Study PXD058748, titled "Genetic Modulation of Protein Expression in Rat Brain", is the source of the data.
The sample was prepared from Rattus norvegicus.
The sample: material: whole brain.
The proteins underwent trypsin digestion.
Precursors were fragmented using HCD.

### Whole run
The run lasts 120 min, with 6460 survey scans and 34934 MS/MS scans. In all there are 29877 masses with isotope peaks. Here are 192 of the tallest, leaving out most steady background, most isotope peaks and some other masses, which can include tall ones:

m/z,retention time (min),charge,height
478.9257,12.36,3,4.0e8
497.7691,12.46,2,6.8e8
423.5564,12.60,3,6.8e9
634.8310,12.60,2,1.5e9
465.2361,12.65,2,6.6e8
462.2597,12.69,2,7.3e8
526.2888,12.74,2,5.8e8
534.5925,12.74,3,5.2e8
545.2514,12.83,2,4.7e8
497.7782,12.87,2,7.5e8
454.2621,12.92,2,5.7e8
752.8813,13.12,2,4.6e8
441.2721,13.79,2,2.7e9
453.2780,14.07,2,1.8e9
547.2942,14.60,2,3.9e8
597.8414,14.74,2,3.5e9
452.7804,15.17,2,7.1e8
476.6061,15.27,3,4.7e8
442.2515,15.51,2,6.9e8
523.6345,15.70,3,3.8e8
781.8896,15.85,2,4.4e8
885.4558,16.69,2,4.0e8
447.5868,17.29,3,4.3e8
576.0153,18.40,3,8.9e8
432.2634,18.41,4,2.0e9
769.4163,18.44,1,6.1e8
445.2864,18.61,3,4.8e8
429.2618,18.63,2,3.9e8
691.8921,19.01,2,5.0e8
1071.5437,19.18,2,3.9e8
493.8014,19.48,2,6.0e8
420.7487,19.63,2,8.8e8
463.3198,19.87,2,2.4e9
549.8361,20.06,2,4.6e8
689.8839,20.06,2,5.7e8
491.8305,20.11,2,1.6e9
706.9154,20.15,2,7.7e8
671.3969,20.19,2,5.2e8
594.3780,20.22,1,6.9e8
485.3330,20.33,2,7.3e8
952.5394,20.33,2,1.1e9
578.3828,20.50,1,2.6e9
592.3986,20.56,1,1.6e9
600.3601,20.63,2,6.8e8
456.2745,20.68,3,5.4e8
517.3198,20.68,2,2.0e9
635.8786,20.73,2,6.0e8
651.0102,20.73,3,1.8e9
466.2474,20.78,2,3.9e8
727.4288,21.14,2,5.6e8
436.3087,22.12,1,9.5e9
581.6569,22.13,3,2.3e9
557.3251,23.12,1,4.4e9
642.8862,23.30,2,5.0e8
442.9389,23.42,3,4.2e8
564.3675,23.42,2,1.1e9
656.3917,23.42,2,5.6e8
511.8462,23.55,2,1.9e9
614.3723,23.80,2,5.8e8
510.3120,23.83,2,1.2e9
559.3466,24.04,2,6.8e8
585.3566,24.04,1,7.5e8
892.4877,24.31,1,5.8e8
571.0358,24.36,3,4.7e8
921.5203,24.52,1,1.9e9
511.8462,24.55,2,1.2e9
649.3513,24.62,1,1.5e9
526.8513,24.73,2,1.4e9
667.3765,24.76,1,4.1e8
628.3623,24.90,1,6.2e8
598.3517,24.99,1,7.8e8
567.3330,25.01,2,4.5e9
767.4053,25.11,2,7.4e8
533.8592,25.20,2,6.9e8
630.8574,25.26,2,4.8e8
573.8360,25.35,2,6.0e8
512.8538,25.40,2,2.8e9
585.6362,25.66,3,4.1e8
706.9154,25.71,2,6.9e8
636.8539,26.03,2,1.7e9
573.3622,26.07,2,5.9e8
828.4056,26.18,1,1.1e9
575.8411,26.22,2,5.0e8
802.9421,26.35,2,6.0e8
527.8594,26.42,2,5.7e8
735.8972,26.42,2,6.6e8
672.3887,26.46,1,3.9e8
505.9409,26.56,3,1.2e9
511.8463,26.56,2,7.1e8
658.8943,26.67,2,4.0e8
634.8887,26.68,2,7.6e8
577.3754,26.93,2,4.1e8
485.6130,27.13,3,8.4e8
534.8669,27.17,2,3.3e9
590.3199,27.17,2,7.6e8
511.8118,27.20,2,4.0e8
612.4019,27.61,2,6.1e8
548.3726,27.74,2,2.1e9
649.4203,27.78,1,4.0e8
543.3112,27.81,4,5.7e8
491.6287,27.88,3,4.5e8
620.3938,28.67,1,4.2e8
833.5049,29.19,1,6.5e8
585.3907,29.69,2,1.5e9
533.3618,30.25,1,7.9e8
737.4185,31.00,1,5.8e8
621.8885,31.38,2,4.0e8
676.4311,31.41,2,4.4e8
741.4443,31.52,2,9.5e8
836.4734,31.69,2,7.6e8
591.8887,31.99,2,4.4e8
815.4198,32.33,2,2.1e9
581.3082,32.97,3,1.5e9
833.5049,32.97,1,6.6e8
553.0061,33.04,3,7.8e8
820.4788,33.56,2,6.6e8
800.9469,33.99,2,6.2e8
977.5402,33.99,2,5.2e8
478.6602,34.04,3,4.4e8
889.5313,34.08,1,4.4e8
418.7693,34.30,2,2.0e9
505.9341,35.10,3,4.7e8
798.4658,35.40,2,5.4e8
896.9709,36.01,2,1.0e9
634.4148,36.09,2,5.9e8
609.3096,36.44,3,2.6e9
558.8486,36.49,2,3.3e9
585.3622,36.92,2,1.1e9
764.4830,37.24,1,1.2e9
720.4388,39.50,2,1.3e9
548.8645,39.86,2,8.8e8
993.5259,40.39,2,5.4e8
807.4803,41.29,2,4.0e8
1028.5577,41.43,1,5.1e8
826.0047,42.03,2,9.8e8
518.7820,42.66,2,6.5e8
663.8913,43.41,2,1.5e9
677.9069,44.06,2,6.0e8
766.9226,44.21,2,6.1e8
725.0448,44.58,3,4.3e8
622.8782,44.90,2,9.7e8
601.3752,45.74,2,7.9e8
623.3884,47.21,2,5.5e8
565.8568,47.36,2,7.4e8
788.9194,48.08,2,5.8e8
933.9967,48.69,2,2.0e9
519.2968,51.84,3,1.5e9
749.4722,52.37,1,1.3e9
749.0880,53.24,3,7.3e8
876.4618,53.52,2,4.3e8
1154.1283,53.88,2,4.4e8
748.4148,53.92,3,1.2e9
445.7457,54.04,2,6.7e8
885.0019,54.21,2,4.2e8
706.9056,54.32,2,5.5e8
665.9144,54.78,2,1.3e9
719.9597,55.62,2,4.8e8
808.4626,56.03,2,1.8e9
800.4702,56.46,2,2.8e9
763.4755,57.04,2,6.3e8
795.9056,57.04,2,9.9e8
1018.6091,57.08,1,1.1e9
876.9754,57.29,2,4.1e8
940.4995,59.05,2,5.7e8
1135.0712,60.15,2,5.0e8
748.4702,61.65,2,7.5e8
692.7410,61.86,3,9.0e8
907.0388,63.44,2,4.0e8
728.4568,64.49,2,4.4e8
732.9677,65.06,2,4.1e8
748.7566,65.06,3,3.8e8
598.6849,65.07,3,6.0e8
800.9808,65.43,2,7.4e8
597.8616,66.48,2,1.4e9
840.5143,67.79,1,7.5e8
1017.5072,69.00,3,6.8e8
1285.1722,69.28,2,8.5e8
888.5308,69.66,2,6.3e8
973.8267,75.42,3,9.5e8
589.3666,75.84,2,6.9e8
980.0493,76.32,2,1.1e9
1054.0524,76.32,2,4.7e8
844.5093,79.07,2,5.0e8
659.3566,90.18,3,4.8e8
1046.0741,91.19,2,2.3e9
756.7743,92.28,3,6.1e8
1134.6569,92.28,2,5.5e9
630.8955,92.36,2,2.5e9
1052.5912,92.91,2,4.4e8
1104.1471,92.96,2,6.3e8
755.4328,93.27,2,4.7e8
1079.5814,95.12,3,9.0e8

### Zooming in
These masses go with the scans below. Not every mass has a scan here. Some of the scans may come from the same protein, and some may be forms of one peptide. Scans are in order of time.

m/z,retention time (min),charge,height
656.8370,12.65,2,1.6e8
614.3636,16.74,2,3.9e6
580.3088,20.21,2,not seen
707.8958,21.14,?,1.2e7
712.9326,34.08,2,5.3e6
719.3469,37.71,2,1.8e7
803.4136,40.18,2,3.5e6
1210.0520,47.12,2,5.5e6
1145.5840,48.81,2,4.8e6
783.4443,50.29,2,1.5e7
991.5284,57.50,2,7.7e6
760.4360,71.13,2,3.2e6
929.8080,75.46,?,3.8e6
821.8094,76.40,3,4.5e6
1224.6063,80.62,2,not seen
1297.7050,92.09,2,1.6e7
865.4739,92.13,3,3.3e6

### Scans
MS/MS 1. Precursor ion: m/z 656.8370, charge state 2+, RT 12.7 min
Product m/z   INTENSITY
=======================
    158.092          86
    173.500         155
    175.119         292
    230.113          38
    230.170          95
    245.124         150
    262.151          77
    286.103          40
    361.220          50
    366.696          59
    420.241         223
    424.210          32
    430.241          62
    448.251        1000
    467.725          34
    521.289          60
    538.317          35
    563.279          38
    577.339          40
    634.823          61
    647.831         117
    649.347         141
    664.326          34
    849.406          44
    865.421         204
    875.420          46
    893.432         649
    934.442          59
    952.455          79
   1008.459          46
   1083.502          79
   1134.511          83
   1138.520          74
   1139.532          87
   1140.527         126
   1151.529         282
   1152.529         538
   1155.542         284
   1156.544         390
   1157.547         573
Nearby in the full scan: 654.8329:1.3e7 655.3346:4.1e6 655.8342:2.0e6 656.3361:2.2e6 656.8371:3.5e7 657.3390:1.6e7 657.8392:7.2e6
Shortlist:
- [TMTpro]-DTQTDSVSR	near certain, 99%
Protein: Protein phosphatase 1 regulatory subunit 12A (Ppp1r12a, Q10728)
Fragment annotation: 175.119 is y(1) | 262.151 is y(2) | 361.220 is y(3) | 448.251 is y(4) | 563.279 is y(5) | 664.326 is y(6) | 893.432 is y(8) | 420.241 is b(1) | 521.289 is b(2) | 649.347 is b(3) | 865.421 is b(5) | 952.455 is b(6) | 158.092 is y(1)-NH3 | 245.124 is y(2)-NH3 | 430.241 is y(4)-H2O | 875.420 is y(8)-H2O | 934.442 is b(6)-H2O | 647.831 is p-H2O(2+) | 230.113 is int(TQ)

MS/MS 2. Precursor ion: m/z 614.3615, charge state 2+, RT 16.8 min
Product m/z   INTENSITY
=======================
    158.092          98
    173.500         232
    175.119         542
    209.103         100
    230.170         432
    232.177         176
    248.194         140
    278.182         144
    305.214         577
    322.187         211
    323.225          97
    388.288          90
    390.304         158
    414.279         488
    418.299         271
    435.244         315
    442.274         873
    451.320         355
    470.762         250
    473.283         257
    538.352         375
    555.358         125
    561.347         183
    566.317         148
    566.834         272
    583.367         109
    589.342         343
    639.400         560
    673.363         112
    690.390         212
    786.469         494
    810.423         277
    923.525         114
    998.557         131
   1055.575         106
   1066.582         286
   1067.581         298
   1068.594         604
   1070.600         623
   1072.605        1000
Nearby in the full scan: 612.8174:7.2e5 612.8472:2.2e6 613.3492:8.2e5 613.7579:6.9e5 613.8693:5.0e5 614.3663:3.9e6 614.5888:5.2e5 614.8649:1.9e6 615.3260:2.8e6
Shortlist:
- [TMTpro]-IHAENAIR	near certain, 99%
Protein: Chmp1b protein (Chmp1b, B4F787)
Fragment annotation: 175.119 is y(1) | 473.283 is y(4) | 673.363 is y(6) | 810.423 is y(7) | 418.299 is b(1) | 555.358 is b(2) | 435.244 is b(5)(2+) | 470.762 is b(6)(2+) | 158.092 is y(1)-NH3 | 390.304 is a(1) | 305.214 is intact tag

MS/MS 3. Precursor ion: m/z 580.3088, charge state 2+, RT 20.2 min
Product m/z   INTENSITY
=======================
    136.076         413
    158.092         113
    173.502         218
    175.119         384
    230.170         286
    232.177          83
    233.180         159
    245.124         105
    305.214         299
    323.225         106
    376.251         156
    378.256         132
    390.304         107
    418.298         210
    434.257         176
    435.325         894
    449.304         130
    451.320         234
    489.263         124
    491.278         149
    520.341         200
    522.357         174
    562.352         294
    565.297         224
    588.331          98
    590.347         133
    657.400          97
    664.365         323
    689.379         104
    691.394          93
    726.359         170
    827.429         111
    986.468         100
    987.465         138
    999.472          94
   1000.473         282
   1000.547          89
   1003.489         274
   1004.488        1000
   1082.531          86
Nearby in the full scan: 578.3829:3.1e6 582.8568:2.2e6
Shortlist:
- [TMTpro]-EMVYASR	very likely, 95%
Protein: SRC kinase signaling inhibitor 1 (Srcin1, Q9QXY2)
Fragment annotation: 175.119 is y(1) | 726.359 is y(6) | 434.257 is b(1) | 565.297 is b(2) | 664.365 is b(3) | 827.429 is b(4) | 158.092 is y(1)-NH3 | 245.124 is y(2)-NH3 | 136.076 is immonium Y | 305.214 is intact tag

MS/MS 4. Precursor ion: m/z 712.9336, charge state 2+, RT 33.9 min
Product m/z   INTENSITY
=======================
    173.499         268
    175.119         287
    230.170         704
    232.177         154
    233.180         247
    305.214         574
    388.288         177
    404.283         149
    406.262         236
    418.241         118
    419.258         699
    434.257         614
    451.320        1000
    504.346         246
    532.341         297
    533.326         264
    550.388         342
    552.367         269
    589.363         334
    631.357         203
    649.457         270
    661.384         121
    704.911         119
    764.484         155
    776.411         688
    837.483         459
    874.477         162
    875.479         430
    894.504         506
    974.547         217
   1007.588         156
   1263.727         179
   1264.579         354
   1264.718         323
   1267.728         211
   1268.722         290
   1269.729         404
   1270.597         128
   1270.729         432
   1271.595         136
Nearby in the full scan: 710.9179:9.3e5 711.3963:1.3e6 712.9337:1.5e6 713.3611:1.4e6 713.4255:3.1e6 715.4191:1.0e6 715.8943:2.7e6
Shortlist:
- [TMTpro]-EVQDVVK[TMTpro]	near certain, 99%
Protein: Adhesion G protein-coupled receptor B2 (Adgrb2, D3ZN99)
Fragment annotation: 451.320 is y(1) | 550.388 is y(2) | 649.457 is y(3) | 764.484 is y(4) | 434.257 is b(1) | 533.326 is b(2) | 661.384 is b(3) | 776.411 is b(4) | 875.479 is b(5) | 974.547 is b(6) | 406.262 is a(1) | 305.214 is intact tag

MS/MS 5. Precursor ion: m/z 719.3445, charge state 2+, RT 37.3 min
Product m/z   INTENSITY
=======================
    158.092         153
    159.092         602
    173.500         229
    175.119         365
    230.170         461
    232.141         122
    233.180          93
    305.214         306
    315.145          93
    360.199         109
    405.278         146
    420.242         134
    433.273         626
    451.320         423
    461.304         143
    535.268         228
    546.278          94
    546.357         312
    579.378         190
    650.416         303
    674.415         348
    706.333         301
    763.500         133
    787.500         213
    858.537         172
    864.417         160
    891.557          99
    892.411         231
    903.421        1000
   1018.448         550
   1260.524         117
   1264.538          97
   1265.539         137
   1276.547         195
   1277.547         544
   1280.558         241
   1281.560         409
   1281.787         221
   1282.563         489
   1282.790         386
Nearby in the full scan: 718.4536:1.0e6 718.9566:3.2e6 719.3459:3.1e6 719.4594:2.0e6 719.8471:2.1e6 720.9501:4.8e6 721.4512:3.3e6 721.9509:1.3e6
Shortlist:
- [TMTpro]-DDGNWWQGR	near certain, 99%
Protein: 55 kDa erythrocyte membrane protein (Mpp1, Q6F6B2)
Fragment annotation: 175.119 is y(1) | 232.141 is y(2) | 360.199 is y(3) | 546.278 is y(4) | 903.421 is y(7) | 1018.448 is y(8) | 420.242 is b(1) | 535.268 is b(2) | 706.333 is b(4) | 892.411 is b(5) | 158.092 is y(1)-NH3 | 864.417 is a(5) | 159.092 is immonium W | 305.214 is intact tag

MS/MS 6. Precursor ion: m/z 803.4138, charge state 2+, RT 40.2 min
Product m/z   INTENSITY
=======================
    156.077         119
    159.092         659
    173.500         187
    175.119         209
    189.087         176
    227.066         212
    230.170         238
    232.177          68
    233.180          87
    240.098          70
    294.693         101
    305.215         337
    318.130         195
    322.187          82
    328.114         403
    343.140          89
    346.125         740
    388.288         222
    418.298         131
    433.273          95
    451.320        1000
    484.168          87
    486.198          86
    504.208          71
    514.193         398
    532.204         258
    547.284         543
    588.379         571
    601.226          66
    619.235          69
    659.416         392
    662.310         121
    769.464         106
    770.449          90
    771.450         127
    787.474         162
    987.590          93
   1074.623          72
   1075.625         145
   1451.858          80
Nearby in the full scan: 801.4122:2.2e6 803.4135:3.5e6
Shortlist:
- [Acetyl]-SDTWSSIQAHK[TMTpro]	near certain, 99%
Protein: mRNA m(6)A methyltransferase (Mettl3, Q4V8G6)
Fragment annotation: 451.320 is y(1) | 588.379 is y(2) | 659.416 is y(3) | 787.474 is y(4) | 987.590 is y(6) | 1074.623 is y(7) | 346.125 is b(3) | 532.204 is b(4) | 619.235 is b(5) | 769.464 is y(4)-H2O | 770.449 is y(4)-NH3 | 227.066 is b(2)-H2O | 328.114 is b(3)-H2O | 514.193 is b(4)-H2O | 601.226 is b(5)-H2O | 318.130 is a(3) | 504.208 is a(4) | 159.092 is immonium W | 305.215 is intact tag

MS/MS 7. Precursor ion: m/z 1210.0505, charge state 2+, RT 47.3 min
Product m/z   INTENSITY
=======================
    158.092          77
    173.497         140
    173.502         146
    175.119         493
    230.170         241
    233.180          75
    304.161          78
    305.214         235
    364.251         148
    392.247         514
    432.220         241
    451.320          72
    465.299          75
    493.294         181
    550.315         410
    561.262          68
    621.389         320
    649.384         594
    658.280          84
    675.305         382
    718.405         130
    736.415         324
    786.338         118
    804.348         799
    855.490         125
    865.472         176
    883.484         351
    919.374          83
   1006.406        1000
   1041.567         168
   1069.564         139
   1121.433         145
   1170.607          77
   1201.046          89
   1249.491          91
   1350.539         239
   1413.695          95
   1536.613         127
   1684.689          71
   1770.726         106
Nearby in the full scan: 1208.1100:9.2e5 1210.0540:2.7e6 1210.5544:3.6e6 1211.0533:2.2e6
Shortlist:
- [TMTpro]-STGVSFWTQDSDENEQER	near certain, 99%
Protein: Protein phosphatase 1 regulatory subunit 12A (Ppp1r12a, Q10728)
Fragment annotation: 175.119 is y(1) | 304.161 is y(2) | 432.220 is y(3) | 561.262 is y(4) | 675.305 is y(5) | 804.348 is y(6) | 919.374 is y(7) | 1006.406 is y(8) | 1121.433 is y(9) | 1249.491 is y(10) | 1350.539 is y(11) | 1536.613 is y(12) | 1770.726 is y(14) | 392.247 is b(1) | 493.294 is b(2) | 550.315 is b(3) | 649.384 is b(4) | 736.415 is b(5) | 883.484 is b(6) | 1069.564 is b(7) | 1170.607 is b(8) | 1413.695 is b(10) | 158.092 is y(1)-NH3 | 658.280 is y(5)-NH3 | 786.338 is y(6)-H2O | 718.405 is b(5)-H2O | 865.472 is b(6)-H2O | 364.251 is a(1) | 465.299 is a(2) | 621.389 is a(4) | 855.490 is a(6) | 1041.567 is a(7) | 1201.046 is p-H2O(2+) | 305.214 is intact tag

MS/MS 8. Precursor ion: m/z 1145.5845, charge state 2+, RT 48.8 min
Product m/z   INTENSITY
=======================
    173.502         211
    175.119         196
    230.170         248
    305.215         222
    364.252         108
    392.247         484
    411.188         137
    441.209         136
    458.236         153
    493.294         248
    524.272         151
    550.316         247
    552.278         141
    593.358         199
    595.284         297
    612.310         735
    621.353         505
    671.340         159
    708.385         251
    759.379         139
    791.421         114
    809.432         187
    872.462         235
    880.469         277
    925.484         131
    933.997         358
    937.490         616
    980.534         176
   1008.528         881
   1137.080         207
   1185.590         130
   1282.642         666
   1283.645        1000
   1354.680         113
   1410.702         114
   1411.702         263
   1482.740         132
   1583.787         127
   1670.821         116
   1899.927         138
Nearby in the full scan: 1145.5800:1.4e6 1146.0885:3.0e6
Shortlist:
- [TMTpro]-STGASTAGAPPSELFPGPGER	near certain, 99%
Protein: SRC kinase signaling inhibitor 1 (Srcin1, Q9QXY2)
Fragment annotation: 175.119 is y(1) | 458.236 is y(4) | 612.310 is y(6) | 759.379 is y(7) | 872.462 is y(8) | 1185.590 is y(11) | 1282.642 is y(12) | 1410.702 is y(14) | 392.247 is b(1) | 493.294 is b(2) | 550.316 is b(3) | 621.353 is b(4) | 708.385 is b(5) | 809.432 is b(6) | 880.469 is b(7) | 937.490 is b(8) | 1008.528 is b(9) | 441.209 is y(4)-NH3 | 595.284 is y(6)-NH3 | 791.421 is b(6)-H2O | 364.252 is a(1) | 593.358 is a(4) | 980.534 is a(9) | 1137.080 is p-NH3(2+) | 411.188 is int(PPSE) | 524.272 is int(PPSEL) | 671.340 is int(PPSELF) | 305.215 is intact tag | 1283.645 is y(12)+i

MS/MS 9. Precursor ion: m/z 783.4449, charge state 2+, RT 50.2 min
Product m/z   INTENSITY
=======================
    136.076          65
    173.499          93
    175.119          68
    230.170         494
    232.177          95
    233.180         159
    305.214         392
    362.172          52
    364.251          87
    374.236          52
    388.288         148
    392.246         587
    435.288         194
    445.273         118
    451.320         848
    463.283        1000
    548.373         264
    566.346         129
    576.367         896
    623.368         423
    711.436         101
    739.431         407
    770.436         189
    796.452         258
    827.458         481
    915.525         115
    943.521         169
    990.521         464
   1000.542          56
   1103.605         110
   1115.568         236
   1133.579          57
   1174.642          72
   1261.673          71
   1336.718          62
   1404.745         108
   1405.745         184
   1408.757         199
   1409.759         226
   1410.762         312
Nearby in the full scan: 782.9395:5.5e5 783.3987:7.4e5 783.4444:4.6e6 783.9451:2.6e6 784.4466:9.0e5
Shortlist:
- [TMTpro]-SAIYGFGDK[TMTpro]	near certain, 99%
Protein: Saccharopine dehydrogenase-like oxidoreductase (Sccpdh, Q6AY30)
Fragment annotation: 451.320 is y(1) | 566.346 is y(2) | 623.368 is y(3) | 770.436 is y(4) | 827.458 is y(5) | 990.521 is y(6) | 1103.605 is y(7) | 1174.642 is y(8) | 392.246 is b(1) | 463.283 is b(2) | 576.367 is b(3) | 739.431 is b(4) | 796.452 is b(5) | 943.521 is b(6) | 1000.542 is b(7) | 1115.568 is b(8) | 445.273 is b(2)-H2O | 364.251 is a(1) | 435.288 is a(2) | 548.373 is a(3) | 711.436 is a(4) | 915.525 is a(6) | 136.076 is immonium Y | 305.214 is intact tag

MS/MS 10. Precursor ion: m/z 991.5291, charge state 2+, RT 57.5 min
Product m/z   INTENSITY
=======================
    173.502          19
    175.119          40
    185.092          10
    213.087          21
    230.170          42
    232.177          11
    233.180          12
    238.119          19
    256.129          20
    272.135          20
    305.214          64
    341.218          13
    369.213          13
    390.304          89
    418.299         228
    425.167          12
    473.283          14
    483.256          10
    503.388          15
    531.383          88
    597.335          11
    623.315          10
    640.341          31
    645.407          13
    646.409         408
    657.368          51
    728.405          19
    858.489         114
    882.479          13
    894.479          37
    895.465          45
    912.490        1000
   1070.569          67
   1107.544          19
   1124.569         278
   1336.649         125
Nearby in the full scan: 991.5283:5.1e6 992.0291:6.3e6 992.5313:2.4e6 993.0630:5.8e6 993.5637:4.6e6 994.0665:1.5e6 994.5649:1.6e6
Shortlist:
- [TMTpro]-LLDPDPDPSAPSALNR	near certain, 99%
Protein: NAC alpha domain containing (Nacad, A0ABK0L8A8)
Fragment annotation: 175.119 is y(1) | 473.283 is y(4) | 657.368 is y(6) | 728.405 is y(7) | 912.490 is y(9) | 1124.569 is y(11) | 1336.649 is y(13) | 418.299 is b(1) | 531.383 is b(2) | 646.409 is b(3) | 858.489 is b(5) | 1070.569 is b(7) | 272.135 is y(2)-NH3 | 640.341 is y(6)-NH3 | 894.479 is y(9)-H2O | 895.465 is y(9)-NH3 | 1107.544 is y(11)-NH3 | 390.304 is a(1) | 503.388 is a(2) | 185.092 is int(PS) | 213.087 is int(DP) | 238.119 is int(PSA-H2O) | 256.129 is int(PSA) | 369.213 is int(PSAL) | 425.167 is int(DPDP) | 483.256 is int(PSALN) | 305.214 is intact tag

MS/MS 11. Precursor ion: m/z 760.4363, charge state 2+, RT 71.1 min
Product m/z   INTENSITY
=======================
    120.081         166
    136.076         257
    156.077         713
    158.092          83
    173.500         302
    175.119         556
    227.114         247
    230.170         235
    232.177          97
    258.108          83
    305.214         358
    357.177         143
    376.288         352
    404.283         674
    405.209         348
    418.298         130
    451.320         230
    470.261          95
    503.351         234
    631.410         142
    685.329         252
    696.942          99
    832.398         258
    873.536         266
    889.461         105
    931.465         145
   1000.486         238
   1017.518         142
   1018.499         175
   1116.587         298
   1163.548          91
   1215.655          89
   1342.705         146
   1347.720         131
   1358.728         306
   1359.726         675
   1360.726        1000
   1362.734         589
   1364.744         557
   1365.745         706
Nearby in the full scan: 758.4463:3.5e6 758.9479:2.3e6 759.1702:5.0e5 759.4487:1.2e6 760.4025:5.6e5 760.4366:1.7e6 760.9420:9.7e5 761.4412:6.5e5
Shortlist:
- [TMTpro]-VVQEILETER	near certain, 99%
Protein: Pleckstrin homology and RhoGEF domain containing G1 (Plekhg1, A0ABK0LJM1)
Fragment annotation: 175.119 is y(1) | 405.209 is y(3) | 889.461 is y(7) | 1017.518 is y(8) | 1116.587 is y(9) | 404.283 is b(1) | 503.351 is b(2) | 631.410 is b(3) | 873.536 is b(5) | 158.092 is y(1)-NH3 | 1000.486 is y(8)-NH3 | 376.288 is a(1) | 357.177 is int(VQE) | 470.261 is int(VQEI) | 305.214 is intact tag

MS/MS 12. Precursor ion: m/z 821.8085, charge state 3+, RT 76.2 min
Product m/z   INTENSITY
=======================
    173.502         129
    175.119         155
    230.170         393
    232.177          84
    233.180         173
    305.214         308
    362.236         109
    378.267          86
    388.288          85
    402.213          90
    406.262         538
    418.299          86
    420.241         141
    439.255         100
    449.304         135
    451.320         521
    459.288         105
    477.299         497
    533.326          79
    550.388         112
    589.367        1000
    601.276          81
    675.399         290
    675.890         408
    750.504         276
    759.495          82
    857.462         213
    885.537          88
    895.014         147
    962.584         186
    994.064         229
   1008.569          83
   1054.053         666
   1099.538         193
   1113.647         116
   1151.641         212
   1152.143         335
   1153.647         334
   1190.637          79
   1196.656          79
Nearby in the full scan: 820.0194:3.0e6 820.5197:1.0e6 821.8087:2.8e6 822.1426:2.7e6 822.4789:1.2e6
Shortlist:
- [TMTpro]-TAPTPLLDTMRPDSLVK[TMTpro]	near certain, 99%
Protein: Autophagy related 2A (Atg2a, A0A8I6A310)
Fragment annotation: 451.320 is y(1) | 550.388 is y(2) | 750.504 is y(4) | 962.584 is y(6) | 675.890 is y(9)(2+) | 895.014 is y(13)(2+) | 994.064 is y(15)(2+) | 406.262 is b(1) | 477.299 is b(2) | 675.399 is b(4) | 885.537 is b(6) | 1113.647 is b(8) | 857.462 is b(13)(2+) | 459.288 is b(2)-H2O | 378.267 is a(1) | 449.304 is a(2) | 439.255 is int(PLLD) | 305.214 is intact tag

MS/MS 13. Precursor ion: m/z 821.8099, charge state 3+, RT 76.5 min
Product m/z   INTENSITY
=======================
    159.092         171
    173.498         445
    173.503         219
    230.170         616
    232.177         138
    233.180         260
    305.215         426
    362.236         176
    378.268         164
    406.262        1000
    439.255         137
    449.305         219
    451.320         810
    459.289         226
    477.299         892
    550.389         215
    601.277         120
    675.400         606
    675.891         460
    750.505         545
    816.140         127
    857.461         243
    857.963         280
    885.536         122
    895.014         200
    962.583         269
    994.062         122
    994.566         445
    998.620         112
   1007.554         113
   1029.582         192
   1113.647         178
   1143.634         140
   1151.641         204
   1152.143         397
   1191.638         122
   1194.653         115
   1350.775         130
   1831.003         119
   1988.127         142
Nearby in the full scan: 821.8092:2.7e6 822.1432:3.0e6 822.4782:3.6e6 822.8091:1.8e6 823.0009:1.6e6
Same precursor as scan 12 and at about the same time. Shared peaks include that scan's b(13)(2+), y(1), y(2), y(4), y(6), y(9)(2+), y(13)(2+) and y(15)(2+).
Shortlist:
- [TMTpro]-TAPTPLLDTMRPDSLVK[TMTpro]	near certain, 99%
Protein: Autophagy related 2A (Atg2a, A0A8I6A310)
Fragment annotation: 451.320 is y(1) | 550.389 is y(2) | 750.505 is y(4) | 962.583 is y(6) | 1350.775 is y(9) | 675.891 is y(9)(2+) | 895.014 is y(13)(2+) | 994.062 is y(15)(2+) | 1029.582 is y(16)(2+) | 406.262 is b(1) | 477.299 is b(2) | 675.400 is b(4) | 885.536 is b(6) | 998.620 is b(7) | 1113.647 is b(8) | 857.461 is b(13)(2+) | 459.289 is b(2)-H2O | 378.268 is a(1) | 449.305 is a(2) | 816.140 is p-NH3(3+) | 439.255 is int(PLLD) | 305.215 is intact tag | 857.963 is b(13)(2+)+i

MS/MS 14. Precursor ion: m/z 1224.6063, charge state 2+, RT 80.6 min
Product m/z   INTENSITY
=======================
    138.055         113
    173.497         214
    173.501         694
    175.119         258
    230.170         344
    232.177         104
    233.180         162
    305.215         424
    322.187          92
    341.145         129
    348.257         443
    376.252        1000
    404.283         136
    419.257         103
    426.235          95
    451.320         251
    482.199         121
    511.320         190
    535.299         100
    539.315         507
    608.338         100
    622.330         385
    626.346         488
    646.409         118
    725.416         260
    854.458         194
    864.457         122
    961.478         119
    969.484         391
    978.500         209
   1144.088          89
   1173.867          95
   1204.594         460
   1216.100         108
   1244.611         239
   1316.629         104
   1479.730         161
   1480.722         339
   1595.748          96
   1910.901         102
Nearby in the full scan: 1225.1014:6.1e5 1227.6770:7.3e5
Shortlist:
- [TMTpro]-AYSVEDFQPENLESGGVFR	near certain, 99%
Protein: Somatostatin receptor type 1 (Sstr1, P28646)
Fragment annotation: 175.119 is y(1) | 322.187 is y(2) | 535.299 is y(5) | 622.330 is y(6) | 864.457 is y(8) | 978.500 is y(9) | 1204.594 is y(11) | 1479.730 is y(13) | 376.252 is b(1) | 539.315 is b(2) | 626.346 is b(3) | 725.416 is b(4) | 854.458 is b(5) | 969.484 is b(6) | 1244.611 is b(8) | 961.478 is y(9)-NH3 | 608.338 is b(3)-H2O | 348.257 is a(1) | 511.320 is a(2) | 1216.100 is p-NH3(2+) | 341.145 is int(PEN) | 305.215 is intact tag

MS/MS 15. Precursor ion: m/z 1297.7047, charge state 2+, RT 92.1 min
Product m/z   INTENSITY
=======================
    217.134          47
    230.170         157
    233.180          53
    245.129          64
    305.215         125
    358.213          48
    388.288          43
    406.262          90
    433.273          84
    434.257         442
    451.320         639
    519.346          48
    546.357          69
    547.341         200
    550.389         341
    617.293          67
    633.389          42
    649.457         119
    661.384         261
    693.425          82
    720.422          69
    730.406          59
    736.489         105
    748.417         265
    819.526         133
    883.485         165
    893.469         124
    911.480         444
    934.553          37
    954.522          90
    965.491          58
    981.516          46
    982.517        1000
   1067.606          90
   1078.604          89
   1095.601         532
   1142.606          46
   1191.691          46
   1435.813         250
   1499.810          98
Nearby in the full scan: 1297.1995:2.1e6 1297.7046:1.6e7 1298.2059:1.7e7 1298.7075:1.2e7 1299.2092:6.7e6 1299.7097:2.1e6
Shortlist:
- [TMTpro]-ELNSYAIPFLGSDM[Oxidation]SVVK[TMTpro]	near certain, 99%
Protein: Saccharopine dehydrogenase-like oxidoreductase (Sccpdh, Q6AY30)
Fragment annotation: 451.320 is y(1) | 550.389 is y(2) | 649.457 is y(3) | 736.489 is y(4) | 1142.606 is y(8) | 1499.810 is y(11) | 434.257 is b(1) | 547.341 is b(2) | 661.384 is b(3) | 748.417 is b(4) | 911.480 is b(5) | 982.517 is b(6) | 1095.601 is b(7) | 819.526 is y(5)-CH4SO | 934.553 is y(6)-CH4SO | 1078.604 is y(8)-CH4SO | 1191.691 is y(9)-CH4SO | 1435.813 is y(11)-CH4SO | 730.406 is b(4)-H2O | 893.469 is b(5)-H2O | 965.491 is b(6)-NH3 | 406.262 is a(1) | 519.346 is a(2) | 633.389 is a(3) | 720.422 is a(4) | 883.485 is a(5) | 954.522 is a(6) | 1067.606 is a(7) | 217.134 is int(PF-CO) | 245.129 is int(PF) | 358.213 is int(IPF) | 617.293 is int(PFLGSD) | 305.215 is intact tag

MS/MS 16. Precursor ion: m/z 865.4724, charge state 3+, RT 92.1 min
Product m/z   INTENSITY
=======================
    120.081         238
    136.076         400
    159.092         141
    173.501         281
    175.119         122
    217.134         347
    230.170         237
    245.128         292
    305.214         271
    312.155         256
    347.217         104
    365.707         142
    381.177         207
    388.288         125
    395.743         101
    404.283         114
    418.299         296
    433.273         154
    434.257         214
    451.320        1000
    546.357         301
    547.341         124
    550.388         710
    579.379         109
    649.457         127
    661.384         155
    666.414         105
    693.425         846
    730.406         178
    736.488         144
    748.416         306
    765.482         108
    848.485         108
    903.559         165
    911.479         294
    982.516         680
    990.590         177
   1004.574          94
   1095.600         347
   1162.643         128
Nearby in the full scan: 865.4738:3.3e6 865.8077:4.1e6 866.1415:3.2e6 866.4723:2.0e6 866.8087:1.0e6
The same neutral mass as scan 15, at another charge and at about the same time. The peaks in common include scan 15's b(4), b(5), b(6), b(7), y(1), y(2), y(3) and y(4).
Shortlist:
- [TMTpro]-ELNSYAIPFLGSDM[Oxidation]SVVK[TMTpro]	near certain, 99%
Protein: Saccharopine dehydrogenase-like oxidoreductase (Sccpdh, Q6AY30)
Fragment annotation: 451.320 is y(1) | 550.388 is y(2) | 649.457 is y(3) | 736.488 is y(4) | 434.257 is b(1) | 547.341 is b(2) | 661.384 is b(3) | 748.416 is b(4) | 911.479 is b(5) | 982.516 is b(6) | 1095.600 is b(7) | 730.406 is b(4)-H2O | 217.134 is int(PF-CO) | 245.128 is int(PF) | 120.081 is immonium F | 136.076 is immonium Y | 305.214 is intact tag

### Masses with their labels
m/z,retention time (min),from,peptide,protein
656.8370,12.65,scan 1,[TMTpro]-DTQTDSVSR,Ppp1r12a
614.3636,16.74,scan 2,[TMTpro]-IHAENAIR,Chmp1b
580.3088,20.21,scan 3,[TMTpro]-EMVYASR,Srcin1
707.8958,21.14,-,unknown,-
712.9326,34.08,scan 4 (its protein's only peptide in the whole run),[TMTpro]-EVQDVVK[TMTpro],Adgrb2 (rests on one peptide)
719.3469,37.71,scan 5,[TMTpro]-DDGNWWQGR,Mpp1
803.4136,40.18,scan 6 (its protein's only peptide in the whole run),[Acetyl]-SDTWSSIQAHK[TMTpro],Mettl3 (rests on one peptide)
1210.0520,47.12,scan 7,[TMTpro]-STGVSFWTQDSDENEQER,Ppp1r12a
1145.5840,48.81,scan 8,[TMTpro]-STGASTAGAPPSELFPGPGER,Srcin1
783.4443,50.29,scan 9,[TMTpro]-SAIYGFGDK[TMTpro],Sccpdh
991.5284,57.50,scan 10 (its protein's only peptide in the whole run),[TMTpro]-LLDPDPDPSAPSALNR,Nacad (rests on one peptide)
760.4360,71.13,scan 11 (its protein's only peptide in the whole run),[TMTpro]-VVQEILETER,Plekhg1 (rests on one peptide)
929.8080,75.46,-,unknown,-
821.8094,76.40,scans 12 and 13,[TMTpro]-TAPTPLLDTMRPDSLVK[TMTpro],Atg2a
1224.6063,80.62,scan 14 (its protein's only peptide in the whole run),[TMTpro]-AYSVEDFQPENLESGGVFR,Sstr1 (rests on one peptide)
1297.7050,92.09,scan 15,[TMTpro]-ELNSYAIPFLGSDM[Oxidation]SVVK[TMTpro],Sccpdh
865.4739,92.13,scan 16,[TMTpro]-ELNSYAIPFLGSDM[Oxidation]SVVK[TMTpro],Sccpdh

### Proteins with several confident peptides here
- Scans 1 and 7: 2 peptides of Protein phosphatase 1 regulatory subunit 12A (Ppp1r12a, Q10728). These scans cover residues 854-871 and 883-891 of its 1032 residues.
- Scans 3 and 8: 2 peptides of SRC kinase signaling inhibitor 1 (Srcin1, Q9QXY2). These scans cover residues 315-321 and 563-583 of its 1197 residues.
- Scans 9, 15 and 16: 2 peptides of Saccharopine dehydrogenase-like oxidoreductase (Sccpdh, Q6AY30). These scans cover residues 199-207 and 240-257 of its 429 residues.